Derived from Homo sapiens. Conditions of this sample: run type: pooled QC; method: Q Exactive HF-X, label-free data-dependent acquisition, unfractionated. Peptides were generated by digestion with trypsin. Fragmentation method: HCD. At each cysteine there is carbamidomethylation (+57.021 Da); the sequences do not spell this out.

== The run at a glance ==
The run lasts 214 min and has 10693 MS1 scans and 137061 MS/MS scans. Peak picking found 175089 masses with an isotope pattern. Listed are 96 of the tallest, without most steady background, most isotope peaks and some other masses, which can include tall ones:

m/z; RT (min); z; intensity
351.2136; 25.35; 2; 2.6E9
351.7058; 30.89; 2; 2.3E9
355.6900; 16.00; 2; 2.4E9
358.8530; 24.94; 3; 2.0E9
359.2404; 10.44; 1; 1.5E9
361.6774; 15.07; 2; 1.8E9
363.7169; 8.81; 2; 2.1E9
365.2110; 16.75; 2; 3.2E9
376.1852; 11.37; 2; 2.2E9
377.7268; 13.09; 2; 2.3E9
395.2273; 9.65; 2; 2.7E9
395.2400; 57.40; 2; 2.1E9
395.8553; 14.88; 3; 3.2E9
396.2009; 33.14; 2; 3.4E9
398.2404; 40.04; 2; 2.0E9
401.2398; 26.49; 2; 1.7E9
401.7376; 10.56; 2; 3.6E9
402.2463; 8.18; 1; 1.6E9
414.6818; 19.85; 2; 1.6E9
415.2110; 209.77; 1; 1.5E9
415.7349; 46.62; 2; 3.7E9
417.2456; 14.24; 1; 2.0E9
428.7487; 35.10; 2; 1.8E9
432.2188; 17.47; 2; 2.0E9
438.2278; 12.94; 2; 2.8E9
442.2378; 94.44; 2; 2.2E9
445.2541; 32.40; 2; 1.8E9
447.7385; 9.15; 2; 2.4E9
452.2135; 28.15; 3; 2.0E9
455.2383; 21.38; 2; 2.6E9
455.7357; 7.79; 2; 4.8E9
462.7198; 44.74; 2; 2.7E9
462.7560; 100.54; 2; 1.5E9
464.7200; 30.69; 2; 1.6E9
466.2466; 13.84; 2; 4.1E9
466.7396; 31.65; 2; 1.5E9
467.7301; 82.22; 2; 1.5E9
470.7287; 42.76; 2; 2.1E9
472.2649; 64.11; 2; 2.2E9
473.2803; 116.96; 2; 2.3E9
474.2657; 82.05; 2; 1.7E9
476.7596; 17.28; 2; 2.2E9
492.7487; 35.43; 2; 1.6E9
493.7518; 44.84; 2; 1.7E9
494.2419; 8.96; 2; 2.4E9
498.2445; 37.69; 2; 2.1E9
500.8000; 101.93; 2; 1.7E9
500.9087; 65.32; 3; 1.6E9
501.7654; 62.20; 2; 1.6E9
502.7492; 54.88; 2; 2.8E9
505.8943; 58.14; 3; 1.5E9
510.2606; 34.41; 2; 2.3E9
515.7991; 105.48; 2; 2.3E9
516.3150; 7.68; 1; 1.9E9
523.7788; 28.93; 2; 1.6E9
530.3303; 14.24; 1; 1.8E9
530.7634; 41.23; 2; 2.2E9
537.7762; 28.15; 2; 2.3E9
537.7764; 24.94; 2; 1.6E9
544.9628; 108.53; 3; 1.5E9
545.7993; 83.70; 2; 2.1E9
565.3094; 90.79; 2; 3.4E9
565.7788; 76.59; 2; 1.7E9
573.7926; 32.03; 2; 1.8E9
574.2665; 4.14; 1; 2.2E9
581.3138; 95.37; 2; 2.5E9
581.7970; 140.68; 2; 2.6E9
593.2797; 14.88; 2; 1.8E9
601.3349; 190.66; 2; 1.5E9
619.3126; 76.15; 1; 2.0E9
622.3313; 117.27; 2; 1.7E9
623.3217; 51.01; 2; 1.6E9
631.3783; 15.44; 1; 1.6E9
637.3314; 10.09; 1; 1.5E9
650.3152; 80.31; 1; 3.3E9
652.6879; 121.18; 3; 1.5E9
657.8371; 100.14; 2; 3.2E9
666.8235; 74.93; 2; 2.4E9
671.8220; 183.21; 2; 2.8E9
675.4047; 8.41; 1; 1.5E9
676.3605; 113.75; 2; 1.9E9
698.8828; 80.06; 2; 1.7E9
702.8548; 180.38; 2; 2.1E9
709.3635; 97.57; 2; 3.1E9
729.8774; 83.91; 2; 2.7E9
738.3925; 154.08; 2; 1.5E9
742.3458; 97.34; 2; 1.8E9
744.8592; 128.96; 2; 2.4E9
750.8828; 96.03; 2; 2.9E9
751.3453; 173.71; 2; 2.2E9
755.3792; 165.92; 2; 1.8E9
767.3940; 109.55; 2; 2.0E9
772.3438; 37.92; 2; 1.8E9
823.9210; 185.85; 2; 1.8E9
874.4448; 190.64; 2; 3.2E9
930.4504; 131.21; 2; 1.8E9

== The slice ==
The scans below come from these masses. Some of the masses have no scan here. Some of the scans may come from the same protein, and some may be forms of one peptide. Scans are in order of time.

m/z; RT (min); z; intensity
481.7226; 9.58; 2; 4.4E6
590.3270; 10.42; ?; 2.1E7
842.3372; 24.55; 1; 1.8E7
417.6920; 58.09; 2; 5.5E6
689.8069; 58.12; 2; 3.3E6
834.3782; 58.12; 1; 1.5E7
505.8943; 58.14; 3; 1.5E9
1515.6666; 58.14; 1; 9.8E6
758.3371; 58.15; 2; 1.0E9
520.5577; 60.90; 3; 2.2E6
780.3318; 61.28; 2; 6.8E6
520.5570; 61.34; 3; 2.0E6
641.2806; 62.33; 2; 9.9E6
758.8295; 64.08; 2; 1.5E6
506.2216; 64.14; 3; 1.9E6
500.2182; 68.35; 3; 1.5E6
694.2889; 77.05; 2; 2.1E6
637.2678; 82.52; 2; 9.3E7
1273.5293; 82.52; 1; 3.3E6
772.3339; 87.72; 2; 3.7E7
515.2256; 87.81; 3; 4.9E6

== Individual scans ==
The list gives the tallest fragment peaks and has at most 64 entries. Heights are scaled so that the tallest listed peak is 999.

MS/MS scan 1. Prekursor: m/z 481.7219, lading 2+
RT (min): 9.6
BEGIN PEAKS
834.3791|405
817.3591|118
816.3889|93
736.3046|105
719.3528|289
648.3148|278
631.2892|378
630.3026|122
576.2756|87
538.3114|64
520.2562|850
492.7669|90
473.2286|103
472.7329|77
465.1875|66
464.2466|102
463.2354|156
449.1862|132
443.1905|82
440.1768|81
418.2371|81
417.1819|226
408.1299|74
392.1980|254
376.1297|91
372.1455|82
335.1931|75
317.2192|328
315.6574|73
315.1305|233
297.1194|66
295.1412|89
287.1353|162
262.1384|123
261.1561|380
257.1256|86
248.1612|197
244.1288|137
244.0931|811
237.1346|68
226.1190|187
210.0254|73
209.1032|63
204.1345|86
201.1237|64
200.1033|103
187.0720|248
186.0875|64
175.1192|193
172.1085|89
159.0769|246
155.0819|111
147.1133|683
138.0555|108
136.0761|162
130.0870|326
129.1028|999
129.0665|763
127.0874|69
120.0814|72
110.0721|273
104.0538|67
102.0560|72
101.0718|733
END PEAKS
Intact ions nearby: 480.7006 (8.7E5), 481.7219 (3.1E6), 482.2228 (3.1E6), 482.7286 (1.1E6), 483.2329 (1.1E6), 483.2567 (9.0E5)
Top candidate: GADAQGAMNK
Probability: 0.99
Next best: none
Protein: Myoglobin (MB, P02144)
Peak assignments:
ion	m/z
a2	101.0718
M immonium	104.0538
b2	129.0665
y1-H2O	129.1028
y1-NH3	130.0870
y1	147.1133
internal-AD-CO	159.0769
internal-AQ-CO	172.1085
internal-QG	186.0875
internal-AD	187.0720
internal-AQ	200.1033
b3	244.0931
y2-NH3	244.1288
internal-AQG	257.1256
y2	261.1561
a4	287.1353
b4-H2O	297.1194
b4	315.1305
y3	392.1980
b5	443.1905
y4	463.2354
y5	520.2562
y6-NH3	631.2892
y6	648.3148
y7	719.3528
y8-NH3	817.3591
y8	834.3791

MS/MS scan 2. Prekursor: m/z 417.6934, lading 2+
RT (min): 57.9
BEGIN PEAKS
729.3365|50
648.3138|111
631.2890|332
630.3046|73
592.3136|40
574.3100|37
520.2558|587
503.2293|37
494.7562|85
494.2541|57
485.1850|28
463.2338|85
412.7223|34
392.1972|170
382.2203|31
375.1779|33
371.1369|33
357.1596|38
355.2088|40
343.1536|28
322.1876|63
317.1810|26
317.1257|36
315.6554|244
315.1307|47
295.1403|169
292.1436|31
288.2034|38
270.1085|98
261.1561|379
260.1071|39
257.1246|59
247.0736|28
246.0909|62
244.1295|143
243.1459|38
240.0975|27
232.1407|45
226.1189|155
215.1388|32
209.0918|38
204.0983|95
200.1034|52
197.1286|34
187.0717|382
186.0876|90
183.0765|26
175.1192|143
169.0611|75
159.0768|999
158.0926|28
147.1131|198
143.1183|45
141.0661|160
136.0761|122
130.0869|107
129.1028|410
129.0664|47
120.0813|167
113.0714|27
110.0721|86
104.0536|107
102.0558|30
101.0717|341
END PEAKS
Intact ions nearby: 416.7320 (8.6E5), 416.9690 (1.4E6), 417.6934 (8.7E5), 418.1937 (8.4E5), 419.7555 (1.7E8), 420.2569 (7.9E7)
Compared with scan 1, the neutral mass is about 128.06 Da lighter. Recurring here: scan 1's y1, y2, y3, y4, y5 and y6. Shifted by that mass: that scan's b4 to 187.0717 (b2 here), b5 to 315.1307 (b3 here).
Top candidate: DAQGAMNK
Probability: 0.99
Next best: none
Protein: Myoglobin (MB, P02144)
Peak assignments:
ion	m/z
Q immonium	101.0717
M immonium	104.0536
internal-GA	129.0664
y1-H2O	129.1028
y1-NH3	130.0869
y1	147.1131
internal-QG-CO	158.0926
a2	159.0768
b2-H2O	169.0611
internal-QG	186.0876
b2	187.0717
internal-AQ	200.1034
y2-H2O	243.1459
y2-NH3	244.1295
internal-MN	246.0909
internal-AQG	257.1246
internal-GAM	260.1071
y2	261.1561
b3	315.1307
internal-AMN	317.1257
y3	392.1972
y4	463.2338
y5-NH3	503.2293
y5	520.2558
y6-NH3	631.2890
y6	648.3138

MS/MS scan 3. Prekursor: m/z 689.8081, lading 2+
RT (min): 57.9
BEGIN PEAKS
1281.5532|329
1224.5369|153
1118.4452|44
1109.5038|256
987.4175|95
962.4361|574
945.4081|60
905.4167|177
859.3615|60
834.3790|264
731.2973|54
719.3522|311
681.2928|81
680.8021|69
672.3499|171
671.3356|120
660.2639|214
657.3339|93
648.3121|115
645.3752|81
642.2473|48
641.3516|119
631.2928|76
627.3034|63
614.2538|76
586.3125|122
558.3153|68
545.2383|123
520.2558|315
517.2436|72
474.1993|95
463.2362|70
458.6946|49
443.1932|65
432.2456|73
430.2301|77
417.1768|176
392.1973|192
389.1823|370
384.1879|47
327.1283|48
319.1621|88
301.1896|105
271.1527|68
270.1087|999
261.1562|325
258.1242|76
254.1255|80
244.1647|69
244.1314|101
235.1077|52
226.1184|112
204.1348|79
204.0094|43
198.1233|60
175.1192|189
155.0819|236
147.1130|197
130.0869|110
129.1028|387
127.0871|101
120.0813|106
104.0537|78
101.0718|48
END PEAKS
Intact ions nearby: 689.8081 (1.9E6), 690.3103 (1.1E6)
Against scan 1, this peptide measures about 416.17 Da heavier. The peaks in common include that scan's y1, y2, y3, y4, y5, y6, y7 and y8. Shifted by that mass: scan 1's b2 to 545.2383 (b6 here), b3 to 660.2639 (b7 here), b4 to 731.2973 (b8 here), b5 to 859.3615 (b9 here).
Top candidate: PGDFGADAQGAMNK
Probability: 0.99
Next best: none
Protein: Myoglobin (MB, P02144)
Peak assignments:
ion	m/z
Q immonium	101.0718
M immonium	104.0537
F immonium	120.0813
a2	127.0871
y1-H2O	129.1028
y1-NH3	130.0869
y1	147.1130
b2	155.0819
y2-NH3	244.1314
y2	261.1562
b3	270.1087
a4	389.1823
y3	392.1973
b4	417.1768
y4	463.2362
b5	474.1993
a6	517.2436
y5	520.2558
b6	545.2383
y6-NH3	631.2928
b7-H2O	642.2473
y6	648.3121
b7	660.2639
precursor-H2O^2+	680.8021
precursor-NH3^2+	681.2928
y7	719.3522
b8	731.2973
y8	834.3790
b9	859.3615
y9	905.4167
y10-NH3	945.4081
y10	962.4361
b11	987.4175
y11	1109.5038
y12	1224.5369
y13	1281.5532

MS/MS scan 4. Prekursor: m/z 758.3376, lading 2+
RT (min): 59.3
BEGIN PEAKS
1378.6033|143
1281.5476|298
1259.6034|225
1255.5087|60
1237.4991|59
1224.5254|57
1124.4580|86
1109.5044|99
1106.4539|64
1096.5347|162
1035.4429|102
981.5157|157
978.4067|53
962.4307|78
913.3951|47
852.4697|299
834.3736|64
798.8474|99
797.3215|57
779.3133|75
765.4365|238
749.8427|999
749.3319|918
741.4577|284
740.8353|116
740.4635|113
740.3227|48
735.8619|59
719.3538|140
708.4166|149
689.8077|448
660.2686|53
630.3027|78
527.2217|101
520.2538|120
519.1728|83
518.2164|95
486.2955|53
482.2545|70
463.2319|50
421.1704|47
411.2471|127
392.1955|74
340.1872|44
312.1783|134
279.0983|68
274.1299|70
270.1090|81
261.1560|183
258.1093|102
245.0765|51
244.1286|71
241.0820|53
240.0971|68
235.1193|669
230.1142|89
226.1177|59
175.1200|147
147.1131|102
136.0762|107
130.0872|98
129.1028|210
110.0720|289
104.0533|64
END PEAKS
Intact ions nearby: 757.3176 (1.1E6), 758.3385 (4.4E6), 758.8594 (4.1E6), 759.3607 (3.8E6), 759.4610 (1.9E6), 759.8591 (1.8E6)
Against scan 3, the neutral mass is about 137.06 Da heavier. The two peak together, so the shorter may have broken off the longer in the ion source. Shared peaks include that scan's y4, y5, y7, y8, y10, y11, y12 and y13. Moved by the same mass: scan 3's b7 to 797.3215 (b8 here), b11 to 1124.4580 (b12 here).
Top candidate: HPGDFGADAQGAMNK
Probability: 0.99
Next best: none
Protein: Myoglobin (MB, P02144)
Peak assignments:
ion	m/z
M immonium	104.0533
H immonium	110.0720
y1-H2O	129.1028
y1-NH3	130.0872
y1	147.1131
b2	235.1193
y2-NH3	244.1286
internal-ADA	258.1093
y2	261.1560
internal-PGD	270.1090
b3-H2O	274.1299
y3	392.1955
y4	463.2319
b11-H2O^2+	518.2164
y5	520.2538
b11^2+	527.2217
y14^2+	689.8077
y7	719.3538
precursor-H2O^2+	749.3319
b8-H2O	779.3133
b8	797.3215
y8	834.3736
y10	962.4307
b10-H2O	978.4067
b11-H2O	1035.4429
b12-H2O	1106.4539
y11	1109.5044
b12	1124.4580
y12	1224.5254
b13-H2O	1237.4991
b13	1255.5087
y13	1281.5476
y14	1378.6033

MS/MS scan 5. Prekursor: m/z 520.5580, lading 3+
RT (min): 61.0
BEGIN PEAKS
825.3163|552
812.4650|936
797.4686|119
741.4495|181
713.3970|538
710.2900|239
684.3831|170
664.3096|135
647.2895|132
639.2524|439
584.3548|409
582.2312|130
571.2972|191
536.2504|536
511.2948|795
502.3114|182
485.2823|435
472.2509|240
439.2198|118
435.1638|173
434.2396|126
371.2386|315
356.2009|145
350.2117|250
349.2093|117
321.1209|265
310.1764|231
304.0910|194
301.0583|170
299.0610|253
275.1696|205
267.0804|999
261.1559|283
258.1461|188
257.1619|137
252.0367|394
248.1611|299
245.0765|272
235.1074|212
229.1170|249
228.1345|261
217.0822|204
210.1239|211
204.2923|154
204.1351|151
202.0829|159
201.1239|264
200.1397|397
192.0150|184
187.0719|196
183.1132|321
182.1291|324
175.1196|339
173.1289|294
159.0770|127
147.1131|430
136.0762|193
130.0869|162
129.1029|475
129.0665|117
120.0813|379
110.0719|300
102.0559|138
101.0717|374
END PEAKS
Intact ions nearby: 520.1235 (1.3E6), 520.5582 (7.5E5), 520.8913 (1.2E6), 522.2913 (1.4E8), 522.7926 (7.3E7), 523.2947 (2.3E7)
Top candidate: [Formyl]-HPGDFGADAQGAM[Oxidation]NK
Probability: 0.80
Next best: none
Protein: Myoglobin (MB, P02144), if the peptide is right
Peak assignments:
ion	m/z
Q immonium	101.0717
H immonium	110.0719
F immonium	120.0813
y1-H2O	129.1029
y1-NH3	130.0869
y1	147.1131
y2	261.1559
b4	435.1638
y5-CH4SO	472.2509
y5	536.2504
b5	582.2312
b6	639.2524
y6	664.3096
b7	710.2900
b8	825.3163

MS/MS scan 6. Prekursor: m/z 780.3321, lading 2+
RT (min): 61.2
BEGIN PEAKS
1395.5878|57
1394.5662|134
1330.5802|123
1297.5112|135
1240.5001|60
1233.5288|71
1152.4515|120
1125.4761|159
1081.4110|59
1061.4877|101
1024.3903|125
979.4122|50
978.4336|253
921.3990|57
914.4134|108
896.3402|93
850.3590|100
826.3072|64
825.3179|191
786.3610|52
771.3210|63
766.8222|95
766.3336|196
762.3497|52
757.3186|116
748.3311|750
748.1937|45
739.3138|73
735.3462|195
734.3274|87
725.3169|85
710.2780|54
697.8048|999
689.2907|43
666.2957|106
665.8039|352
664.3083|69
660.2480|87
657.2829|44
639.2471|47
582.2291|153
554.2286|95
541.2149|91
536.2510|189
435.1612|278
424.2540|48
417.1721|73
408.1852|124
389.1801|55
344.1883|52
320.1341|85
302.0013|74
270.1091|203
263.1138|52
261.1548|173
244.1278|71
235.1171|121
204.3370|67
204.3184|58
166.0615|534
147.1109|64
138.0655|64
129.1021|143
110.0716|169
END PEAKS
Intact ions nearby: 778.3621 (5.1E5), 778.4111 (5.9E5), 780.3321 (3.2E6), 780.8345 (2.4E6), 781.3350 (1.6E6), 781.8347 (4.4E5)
Top candidate: [Formyl]-HPGDFGADAQGAM[Oxidation]NK
Probability: 0.85
Next best: none
Protein: Myoglobin (MB, P02144)
Peak assignments:
ion	m/z
H immonium	110.0716
y1-H2O	129.1021
a1	138.0655
y1	147.1109
b1	166.0615
a2	235.1171
y2-NH3	244.1278
y2	261.1548
b2	263.1138
internal-PGD	270.1091
b3	320.1341
y3	408.1852
y8-NH3^2+	417.1721
b4	435.1612
y5	536.2510
b11^2+	541.2149
b5	582.2291
b6	639.2471
y6	664.3083
y14-CH4SO^2+	665.8039
y14-NH3^2+	689.2907
y14^2+	697.8048
b7	710.2780
y7	735.3462
precursor-CH4SO^2+	748.3311
precursor-H2O^2+	771.3210
b8	825.3179
y8	850.3590
b9	896.3402
y9	921.3990
y10	978.4336
b12	1152.4515

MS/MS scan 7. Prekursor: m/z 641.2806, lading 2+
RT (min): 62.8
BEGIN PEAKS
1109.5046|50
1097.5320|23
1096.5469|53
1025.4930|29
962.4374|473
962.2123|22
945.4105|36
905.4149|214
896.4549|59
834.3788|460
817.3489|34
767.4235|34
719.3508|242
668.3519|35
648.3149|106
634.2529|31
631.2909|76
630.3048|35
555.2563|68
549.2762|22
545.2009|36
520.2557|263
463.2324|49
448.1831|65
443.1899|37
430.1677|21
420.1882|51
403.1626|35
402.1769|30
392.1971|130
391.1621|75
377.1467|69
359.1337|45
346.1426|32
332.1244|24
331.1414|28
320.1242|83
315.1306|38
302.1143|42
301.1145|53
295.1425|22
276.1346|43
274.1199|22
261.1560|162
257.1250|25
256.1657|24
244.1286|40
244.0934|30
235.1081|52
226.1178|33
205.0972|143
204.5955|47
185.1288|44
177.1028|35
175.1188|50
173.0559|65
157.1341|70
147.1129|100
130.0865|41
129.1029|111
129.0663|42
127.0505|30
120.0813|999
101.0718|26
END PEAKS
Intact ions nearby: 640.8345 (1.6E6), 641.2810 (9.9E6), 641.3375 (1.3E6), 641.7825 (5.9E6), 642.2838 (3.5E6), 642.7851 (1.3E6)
Relative to scan 3, the neutral mass is about 97.05 Da lighter. The peaks in common include that scan's y4, y5, y6, y7, y8, y9, y10 and y11. Moved by the same mass: scan 3's b3 to 173.0559 (b2 here), b4 to 320.1242 (b3 here), b5 to 377.1467 (b4 here), b6 to 448.1831 (b5 here), b8 to 634.2529 (b7 here).
Top candidate: GDFGADAQGAMNK
Probability: 0.99
Next best: none
Protein: Myoglobin (MB, P02144)
Peak assignments:
ion	m/z
Q immonium	101.0718
F immonium	120.0813
internal-GA	129.0663
y1-H2O	129.1029
y1-NH3	130.0865
y1	147.1129
b2	173.0559
internal-FG-CO	177.1028
internal-FG	205.0972
internal-GAD	244.0934
y2-NH3	244.1286
internal-AQG	257.1250
y2	261.1560
internal-FGA	276.1346
b3-H2O	302.1143
internal-DAQ	315.1306
b3	320.1242
b4-H2O	359.1337
b4	377.1467
internal-DFGA	391.1621
y3	392.1971
a5	420.1882
b5-H2O	430.1677
b5	448.1831
y4	463.2324
y5	520.2557
b6-H2O	545.2009
y11^2+	555.2563
y6-NH3	631.2909
b7	634.2529
y6	648.3149
y7	719.3508
y8-NH3	817.3489
y8	834.3788
y9	905.4149
y10-NH3	945.4105
y10	962.4374
y11	1109.5046

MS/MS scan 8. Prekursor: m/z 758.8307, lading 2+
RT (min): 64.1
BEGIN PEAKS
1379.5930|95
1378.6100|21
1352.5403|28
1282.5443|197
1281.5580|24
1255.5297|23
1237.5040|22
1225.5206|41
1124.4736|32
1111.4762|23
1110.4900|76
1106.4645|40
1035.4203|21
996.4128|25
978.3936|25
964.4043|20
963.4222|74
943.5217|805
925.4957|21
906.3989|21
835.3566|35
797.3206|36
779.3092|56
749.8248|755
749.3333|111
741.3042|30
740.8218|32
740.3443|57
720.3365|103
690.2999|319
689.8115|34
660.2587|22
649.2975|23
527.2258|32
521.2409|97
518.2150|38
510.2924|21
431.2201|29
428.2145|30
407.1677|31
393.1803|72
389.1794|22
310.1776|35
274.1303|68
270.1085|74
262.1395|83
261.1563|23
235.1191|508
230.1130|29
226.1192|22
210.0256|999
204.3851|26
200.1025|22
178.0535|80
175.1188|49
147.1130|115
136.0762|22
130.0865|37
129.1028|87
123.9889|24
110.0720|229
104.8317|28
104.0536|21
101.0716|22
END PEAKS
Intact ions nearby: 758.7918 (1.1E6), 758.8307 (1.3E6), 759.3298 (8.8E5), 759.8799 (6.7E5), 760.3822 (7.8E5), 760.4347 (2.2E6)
Compared with scan 4, the neutral mass is about 0.99 Da heavier. Shared peaks include that scan's b2, b8, b11^2+, b12, b13 and y1. Moved by the same mass: scan 4's y2 to 262.1395, y3 to 393.1803, y5 to 521.2409, y7 to 720.3365, y8 to 835.3566.
Top candidate: HPGDFGADAQGAMN[Deamidated]K
Probability: 0.99
Next best: none
Protein: Myoglobin (MB, P02144)
Peak assignments:
ion	m/z
Q immonium	101.0716
M immonium	104.0536
H immonium	110.0720
y1-H2O	129.1028
y1-NH3	130.0865
y1	147.1130
internal-AQ	200.1025
b2	235.1191
y2	262.1395
internal-PGD	270.1085
b3-H2O	274.1303
y3	393.1803
b4	407.1677
b11-H2O^2+	518.2150
y5	521.2409
b11^2+	527.2258
y6	649.2975
y14^2+	690.2999
y7	720.3365
precursor-H2O^2+	749.8248
b8-H2O	779.3092
b8	797.3206
y8	835.3566
y9	906.3989
y10	963.4222
b10	996.4128
b11-H2O	1035.4203
b12-H2O	1106.4645
y11	1110.4900
b12	1124.4736
y12	1225.5206
b13-H2O	1237.5040
b13	1255.5297
y13	1282.5443
b14-H2O	1352.5403
y14	1379.5930

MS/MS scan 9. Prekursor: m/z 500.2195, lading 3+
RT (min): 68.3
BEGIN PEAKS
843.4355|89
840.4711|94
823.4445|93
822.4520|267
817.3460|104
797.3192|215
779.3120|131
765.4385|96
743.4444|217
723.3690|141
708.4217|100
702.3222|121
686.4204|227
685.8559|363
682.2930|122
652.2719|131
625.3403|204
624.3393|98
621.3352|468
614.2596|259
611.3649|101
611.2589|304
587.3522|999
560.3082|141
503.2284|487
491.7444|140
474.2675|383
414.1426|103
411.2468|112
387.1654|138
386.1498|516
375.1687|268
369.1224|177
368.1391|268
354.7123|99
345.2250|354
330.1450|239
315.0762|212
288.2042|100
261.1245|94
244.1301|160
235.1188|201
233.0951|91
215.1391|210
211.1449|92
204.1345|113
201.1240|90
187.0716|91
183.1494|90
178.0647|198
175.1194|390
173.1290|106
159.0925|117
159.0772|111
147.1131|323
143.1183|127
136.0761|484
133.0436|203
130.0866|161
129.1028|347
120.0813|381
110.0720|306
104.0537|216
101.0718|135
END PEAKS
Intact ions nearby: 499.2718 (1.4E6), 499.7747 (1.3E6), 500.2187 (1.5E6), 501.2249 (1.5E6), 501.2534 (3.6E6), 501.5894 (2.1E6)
Relative to scan 4, the neutral mass is about 17.02 Da lighter. The peaks in common include scan 4's b2, b8 and y1. Shifted by that mass: scan 4's y2 to 244.1301, y3 to 375.1687, y5 to 503.2284, y7 to 702.3222, y8 to 817.3460.
Top candidate: HPGDFGADAQGAMN[Ammonia-loss]K
Probability: 0.75
Next best: none
Protein: Myoglobin (MB, P02144), if the peptide is right
Peak assignments:
ion	m/z
Q immonium	101.0718
M immonium	104.0537
H immonium	110.0720
F immonium	120.0813
y1-H2O	129.1028
y1-NH3	130.0866
y1	147.1131
b2	235.1188
y2	244.1301
y3	375.1687
y5	503.2284
b6	611.2589
y6-NH3	614.2596
b7	682.2930
y7	702.3222
b8-H2O	779.3120
b8	797.3192
y8	817.3460

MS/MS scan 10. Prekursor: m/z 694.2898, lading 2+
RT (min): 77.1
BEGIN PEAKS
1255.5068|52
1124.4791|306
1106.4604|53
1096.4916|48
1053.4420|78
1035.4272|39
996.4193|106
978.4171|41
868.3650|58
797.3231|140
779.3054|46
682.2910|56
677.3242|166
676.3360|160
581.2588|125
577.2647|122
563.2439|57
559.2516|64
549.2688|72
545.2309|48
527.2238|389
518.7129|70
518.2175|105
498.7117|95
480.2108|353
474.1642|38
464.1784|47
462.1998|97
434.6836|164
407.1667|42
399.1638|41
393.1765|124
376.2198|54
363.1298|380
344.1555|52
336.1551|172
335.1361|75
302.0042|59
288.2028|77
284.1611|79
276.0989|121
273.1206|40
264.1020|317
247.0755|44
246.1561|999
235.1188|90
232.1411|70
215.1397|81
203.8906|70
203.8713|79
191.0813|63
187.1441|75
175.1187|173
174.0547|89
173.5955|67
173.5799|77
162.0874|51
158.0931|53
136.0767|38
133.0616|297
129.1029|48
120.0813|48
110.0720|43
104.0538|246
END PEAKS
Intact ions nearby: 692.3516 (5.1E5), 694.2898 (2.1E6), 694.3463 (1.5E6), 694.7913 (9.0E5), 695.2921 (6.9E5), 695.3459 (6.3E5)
Against scan 4, this peptide measures about 128.10 Da lighter. Recurring here: scan 4's b2, b8, b11^2+, b12 and b13. Shifted by that mass: scan 4's y2 to 133.0616 (y1 here), y3 to 264.1020 (y2 here), y4 to 335.1361 (y3 here).
Top candidate: HPGDFGADAQGAMN
Probability: 0.99
Next best: none
Protein: Myoglobin (MB, P02144)
Peak assignments:
ion	m/z
M immonium	104.0538
H immonium	110.0720
F immonium	120.0813
y1	133.0616
b2	235.1188
y2-NH3	247.0755
y2	264.1020
y3	335.1361
b8^2+	399.1638
b4	407.1667
b9^2+	434.6836
b10^2+	498.7117
b11-H2O^2+	518.2175
b11-NH3^2+	518.7129
b11^2+	527.2238
b7	682.2910
b8-H2O	779.3054
b8	797.3231
b9	868.3650
b10-H2O	978.4171
b10	996.4193
b11-H2O	1035.4272
b11	1053.4420
b12-H2O	1106.4604
b12	1124.4791
b13	1255.5068

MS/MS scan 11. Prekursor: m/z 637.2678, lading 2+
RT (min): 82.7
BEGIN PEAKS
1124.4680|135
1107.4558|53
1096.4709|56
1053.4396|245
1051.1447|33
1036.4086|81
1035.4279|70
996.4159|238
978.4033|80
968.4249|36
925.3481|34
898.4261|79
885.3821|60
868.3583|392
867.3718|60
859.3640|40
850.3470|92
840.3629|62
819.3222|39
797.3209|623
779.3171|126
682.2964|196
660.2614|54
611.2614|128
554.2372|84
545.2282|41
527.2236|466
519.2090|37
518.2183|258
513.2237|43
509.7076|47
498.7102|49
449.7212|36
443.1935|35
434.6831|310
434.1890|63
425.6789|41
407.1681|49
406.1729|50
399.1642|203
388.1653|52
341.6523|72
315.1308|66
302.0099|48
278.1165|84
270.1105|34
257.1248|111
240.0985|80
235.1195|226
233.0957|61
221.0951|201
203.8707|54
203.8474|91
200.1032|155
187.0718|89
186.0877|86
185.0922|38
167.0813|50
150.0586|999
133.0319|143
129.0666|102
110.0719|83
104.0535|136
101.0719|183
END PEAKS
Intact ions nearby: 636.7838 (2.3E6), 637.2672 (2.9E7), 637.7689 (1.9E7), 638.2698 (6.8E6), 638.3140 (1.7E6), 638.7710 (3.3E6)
Compared with scan 10, this peptide measures about 114.04 Da lighter. Shared peaks include that scan's b8^2+, b9, b9^2+, b10, b10^2+, b11, b11^2+ and b12. Moved by the same mass: scan 10's y2 to 150.0586 (y1 here), y3 to 221.0951 (y2 here).
Top candidate: HPGDFGADAQGAM
Probability: 0.99
Next best: none
Protein: Myoglobin (MB, P02144)
Peak assignments:
ion	m/z
Q immonium	101.0719
M immonium	104.0535
H immonium	110.0719
internal-GA	129.0666
y1	150.0586
internal-QG	186.0877
internal-AD	187.0718
internal-AQ	200.1032
y2	221.0951
b2	235.1195
internal-AQG	257.1248
internal-PGD	270.1105
y3	278.1165
internal-DAQ	315.1308
b7^2+	341.6523
y4-H2O	388.1653
b8^2+	399.1642
y4	406.1729
b4	407.1681
b9-H2O^2+	425.6789
b9^2+	434.6831
b10^2+	498.7102
b11-H2O^2+	518.2183
b11^2+	527.2236
b5	554.2372
b6	611.2614
b7	682.2964
b8-H2O	779.3171
b8	797.3209
a9	840.3629
b9-H2O	850.3470
y9	867.3718
b9	868.3583
a10	968.4249
b10-H2O	978.4033
b10	996.4159
b11-H2O	1035.4279
b11-NH3	1036.4086
b11	1053.4396
b12-NH3	1107.4558
b12	1124.4680

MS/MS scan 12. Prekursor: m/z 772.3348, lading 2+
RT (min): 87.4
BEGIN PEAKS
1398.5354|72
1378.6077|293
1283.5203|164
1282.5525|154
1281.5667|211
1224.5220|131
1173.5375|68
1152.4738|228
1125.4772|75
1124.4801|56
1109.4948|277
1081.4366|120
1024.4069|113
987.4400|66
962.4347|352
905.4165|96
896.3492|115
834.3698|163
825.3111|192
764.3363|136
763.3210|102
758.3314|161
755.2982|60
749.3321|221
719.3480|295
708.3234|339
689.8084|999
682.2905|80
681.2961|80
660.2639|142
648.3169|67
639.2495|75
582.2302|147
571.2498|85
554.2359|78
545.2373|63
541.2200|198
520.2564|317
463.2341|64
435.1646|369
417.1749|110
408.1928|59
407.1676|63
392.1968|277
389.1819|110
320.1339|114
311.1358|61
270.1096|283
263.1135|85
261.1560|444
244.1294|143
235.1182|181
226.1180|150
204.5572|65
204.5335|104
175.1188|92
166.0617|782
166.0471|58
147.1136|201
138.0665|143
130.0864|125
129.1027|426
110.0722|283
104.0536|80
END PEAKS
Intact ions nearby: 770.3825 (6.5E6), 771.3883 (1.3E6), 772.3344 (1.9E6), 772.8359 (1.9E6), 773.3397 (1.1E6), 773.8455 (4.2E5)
Against scan 6, this peptide measures about 15.99 Da lighter. Shared peaks include scan 6's b5, b6, b8, b9, b11^2+, b12, y1 and y2. Shifted by that mass: scan 6's y3 to 392.1968, y5 to 520.2564, y6 to 648.3169, y7 to 719.3480, y8 to 834.3698.
Top candidate: [Formyl]-HPGDFGADAQGAMNK
Probability: 0.90
Next best: none
Protein: Myoglobin (MB, P02144)
Peak assignments:
ion	m/z
M immonium	104.0536
H immonium	110.0722
y1-H2O	129.1027
y1-NH3	130.0864
a1	138.0665
y1	147.1136
b1	166.0617
a2	235.1182
y2-NH3	244.1294
y2	261.1560
b2	263.1135
internal-PGD	270.1096
b3	320.1339
y3	392.1968
a4	407.1676
internal-PGDF	417.1749
b4	435.1646
y4	463.2341
y5	520.2564
b11^2+	541.2200
internal-PGDFGA	545.2373
a5	554.2359
b5	582.2302
b6	639.2495
y6	648.3169
y14-NH3^2+	681.2961
y14^2+	689.8084
y7	719.3480
precursor-H2O^2+	763.3210
b8	825.3111
y8	834.3698
b9	896.3492
y9	905.4165
y10	962.4347
b10	1024.4069
b11	1081.4366
y11	1109.4948
a12	1124.4801
a12 13C	1125.4772
b12	1152.4738
y12	1224.5220
y13	1281.5667
b13	1283.5203
y14	1378.6077

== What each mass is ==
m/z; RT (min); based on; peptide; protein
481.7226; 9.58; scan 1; GADAQGAMNK; MB
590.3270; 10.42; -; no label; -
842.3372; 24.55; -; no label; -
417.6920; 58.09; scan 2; DAQGAMNK; MB
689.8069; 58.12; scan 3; PGDFGADAQGAMNK; MB
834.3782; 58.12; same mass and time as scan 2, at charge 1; DAQGAMNK; MB
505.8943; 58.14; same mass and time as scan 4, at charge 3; HPGDFGADAQGAMNK; MB
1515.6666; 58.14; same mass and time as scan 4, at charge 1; HPGDFGADAQGAMNK; MB
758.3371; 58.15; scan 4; HPGDFGADAQGAMNK; MB
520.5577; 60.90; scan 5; [Formyl]-HPGDFGADAQGAM[Oxidation]NK (uncertain); MB, if the peptide is right
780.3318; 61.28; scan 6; [Formyl]-HPGDFGADAQGAM[Oxidation]NK; MB
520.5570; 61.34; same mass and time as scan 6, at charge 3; [Formyl]-HPGDFGADAQGAM[Oxidation]NK; MB
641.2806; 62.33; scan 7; GDFGADAQGAMNK; MB
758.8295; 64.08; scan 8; HPGDFGADAQGAMN[Deamidated]K; MB
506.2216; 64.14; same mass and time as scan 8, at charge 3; HPGDFGADAQGAMN[Deamidated]K; MB
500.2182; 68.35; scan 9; HPGDFGADAQGAMN[Ammonia-loss]K (uncertain); MB, if the peptide is right
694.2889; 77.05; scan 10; HPGDFGADAQGAMN; MB
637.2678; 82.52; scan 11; HPGDFGADAQGAM; MB
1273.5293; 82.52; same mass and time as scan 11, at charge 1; HPGDFGADAQGAM; MB
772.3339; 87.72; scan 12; [Formyl]-HPGDFGADAQGAMNK; MB
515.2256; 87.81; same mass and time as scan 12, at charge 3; [Formyl]-HPGDFGADAQGAMNK; MB

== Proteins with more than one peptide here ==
- Scans 1, 2, 3, 4, 6, 7, 8, 10, 11 and 12: 7 peptides of Myoglobin (MB, P02144). These scans cover residues 120-134 of its 154 residues. Scans 5 and 9 may belong here too.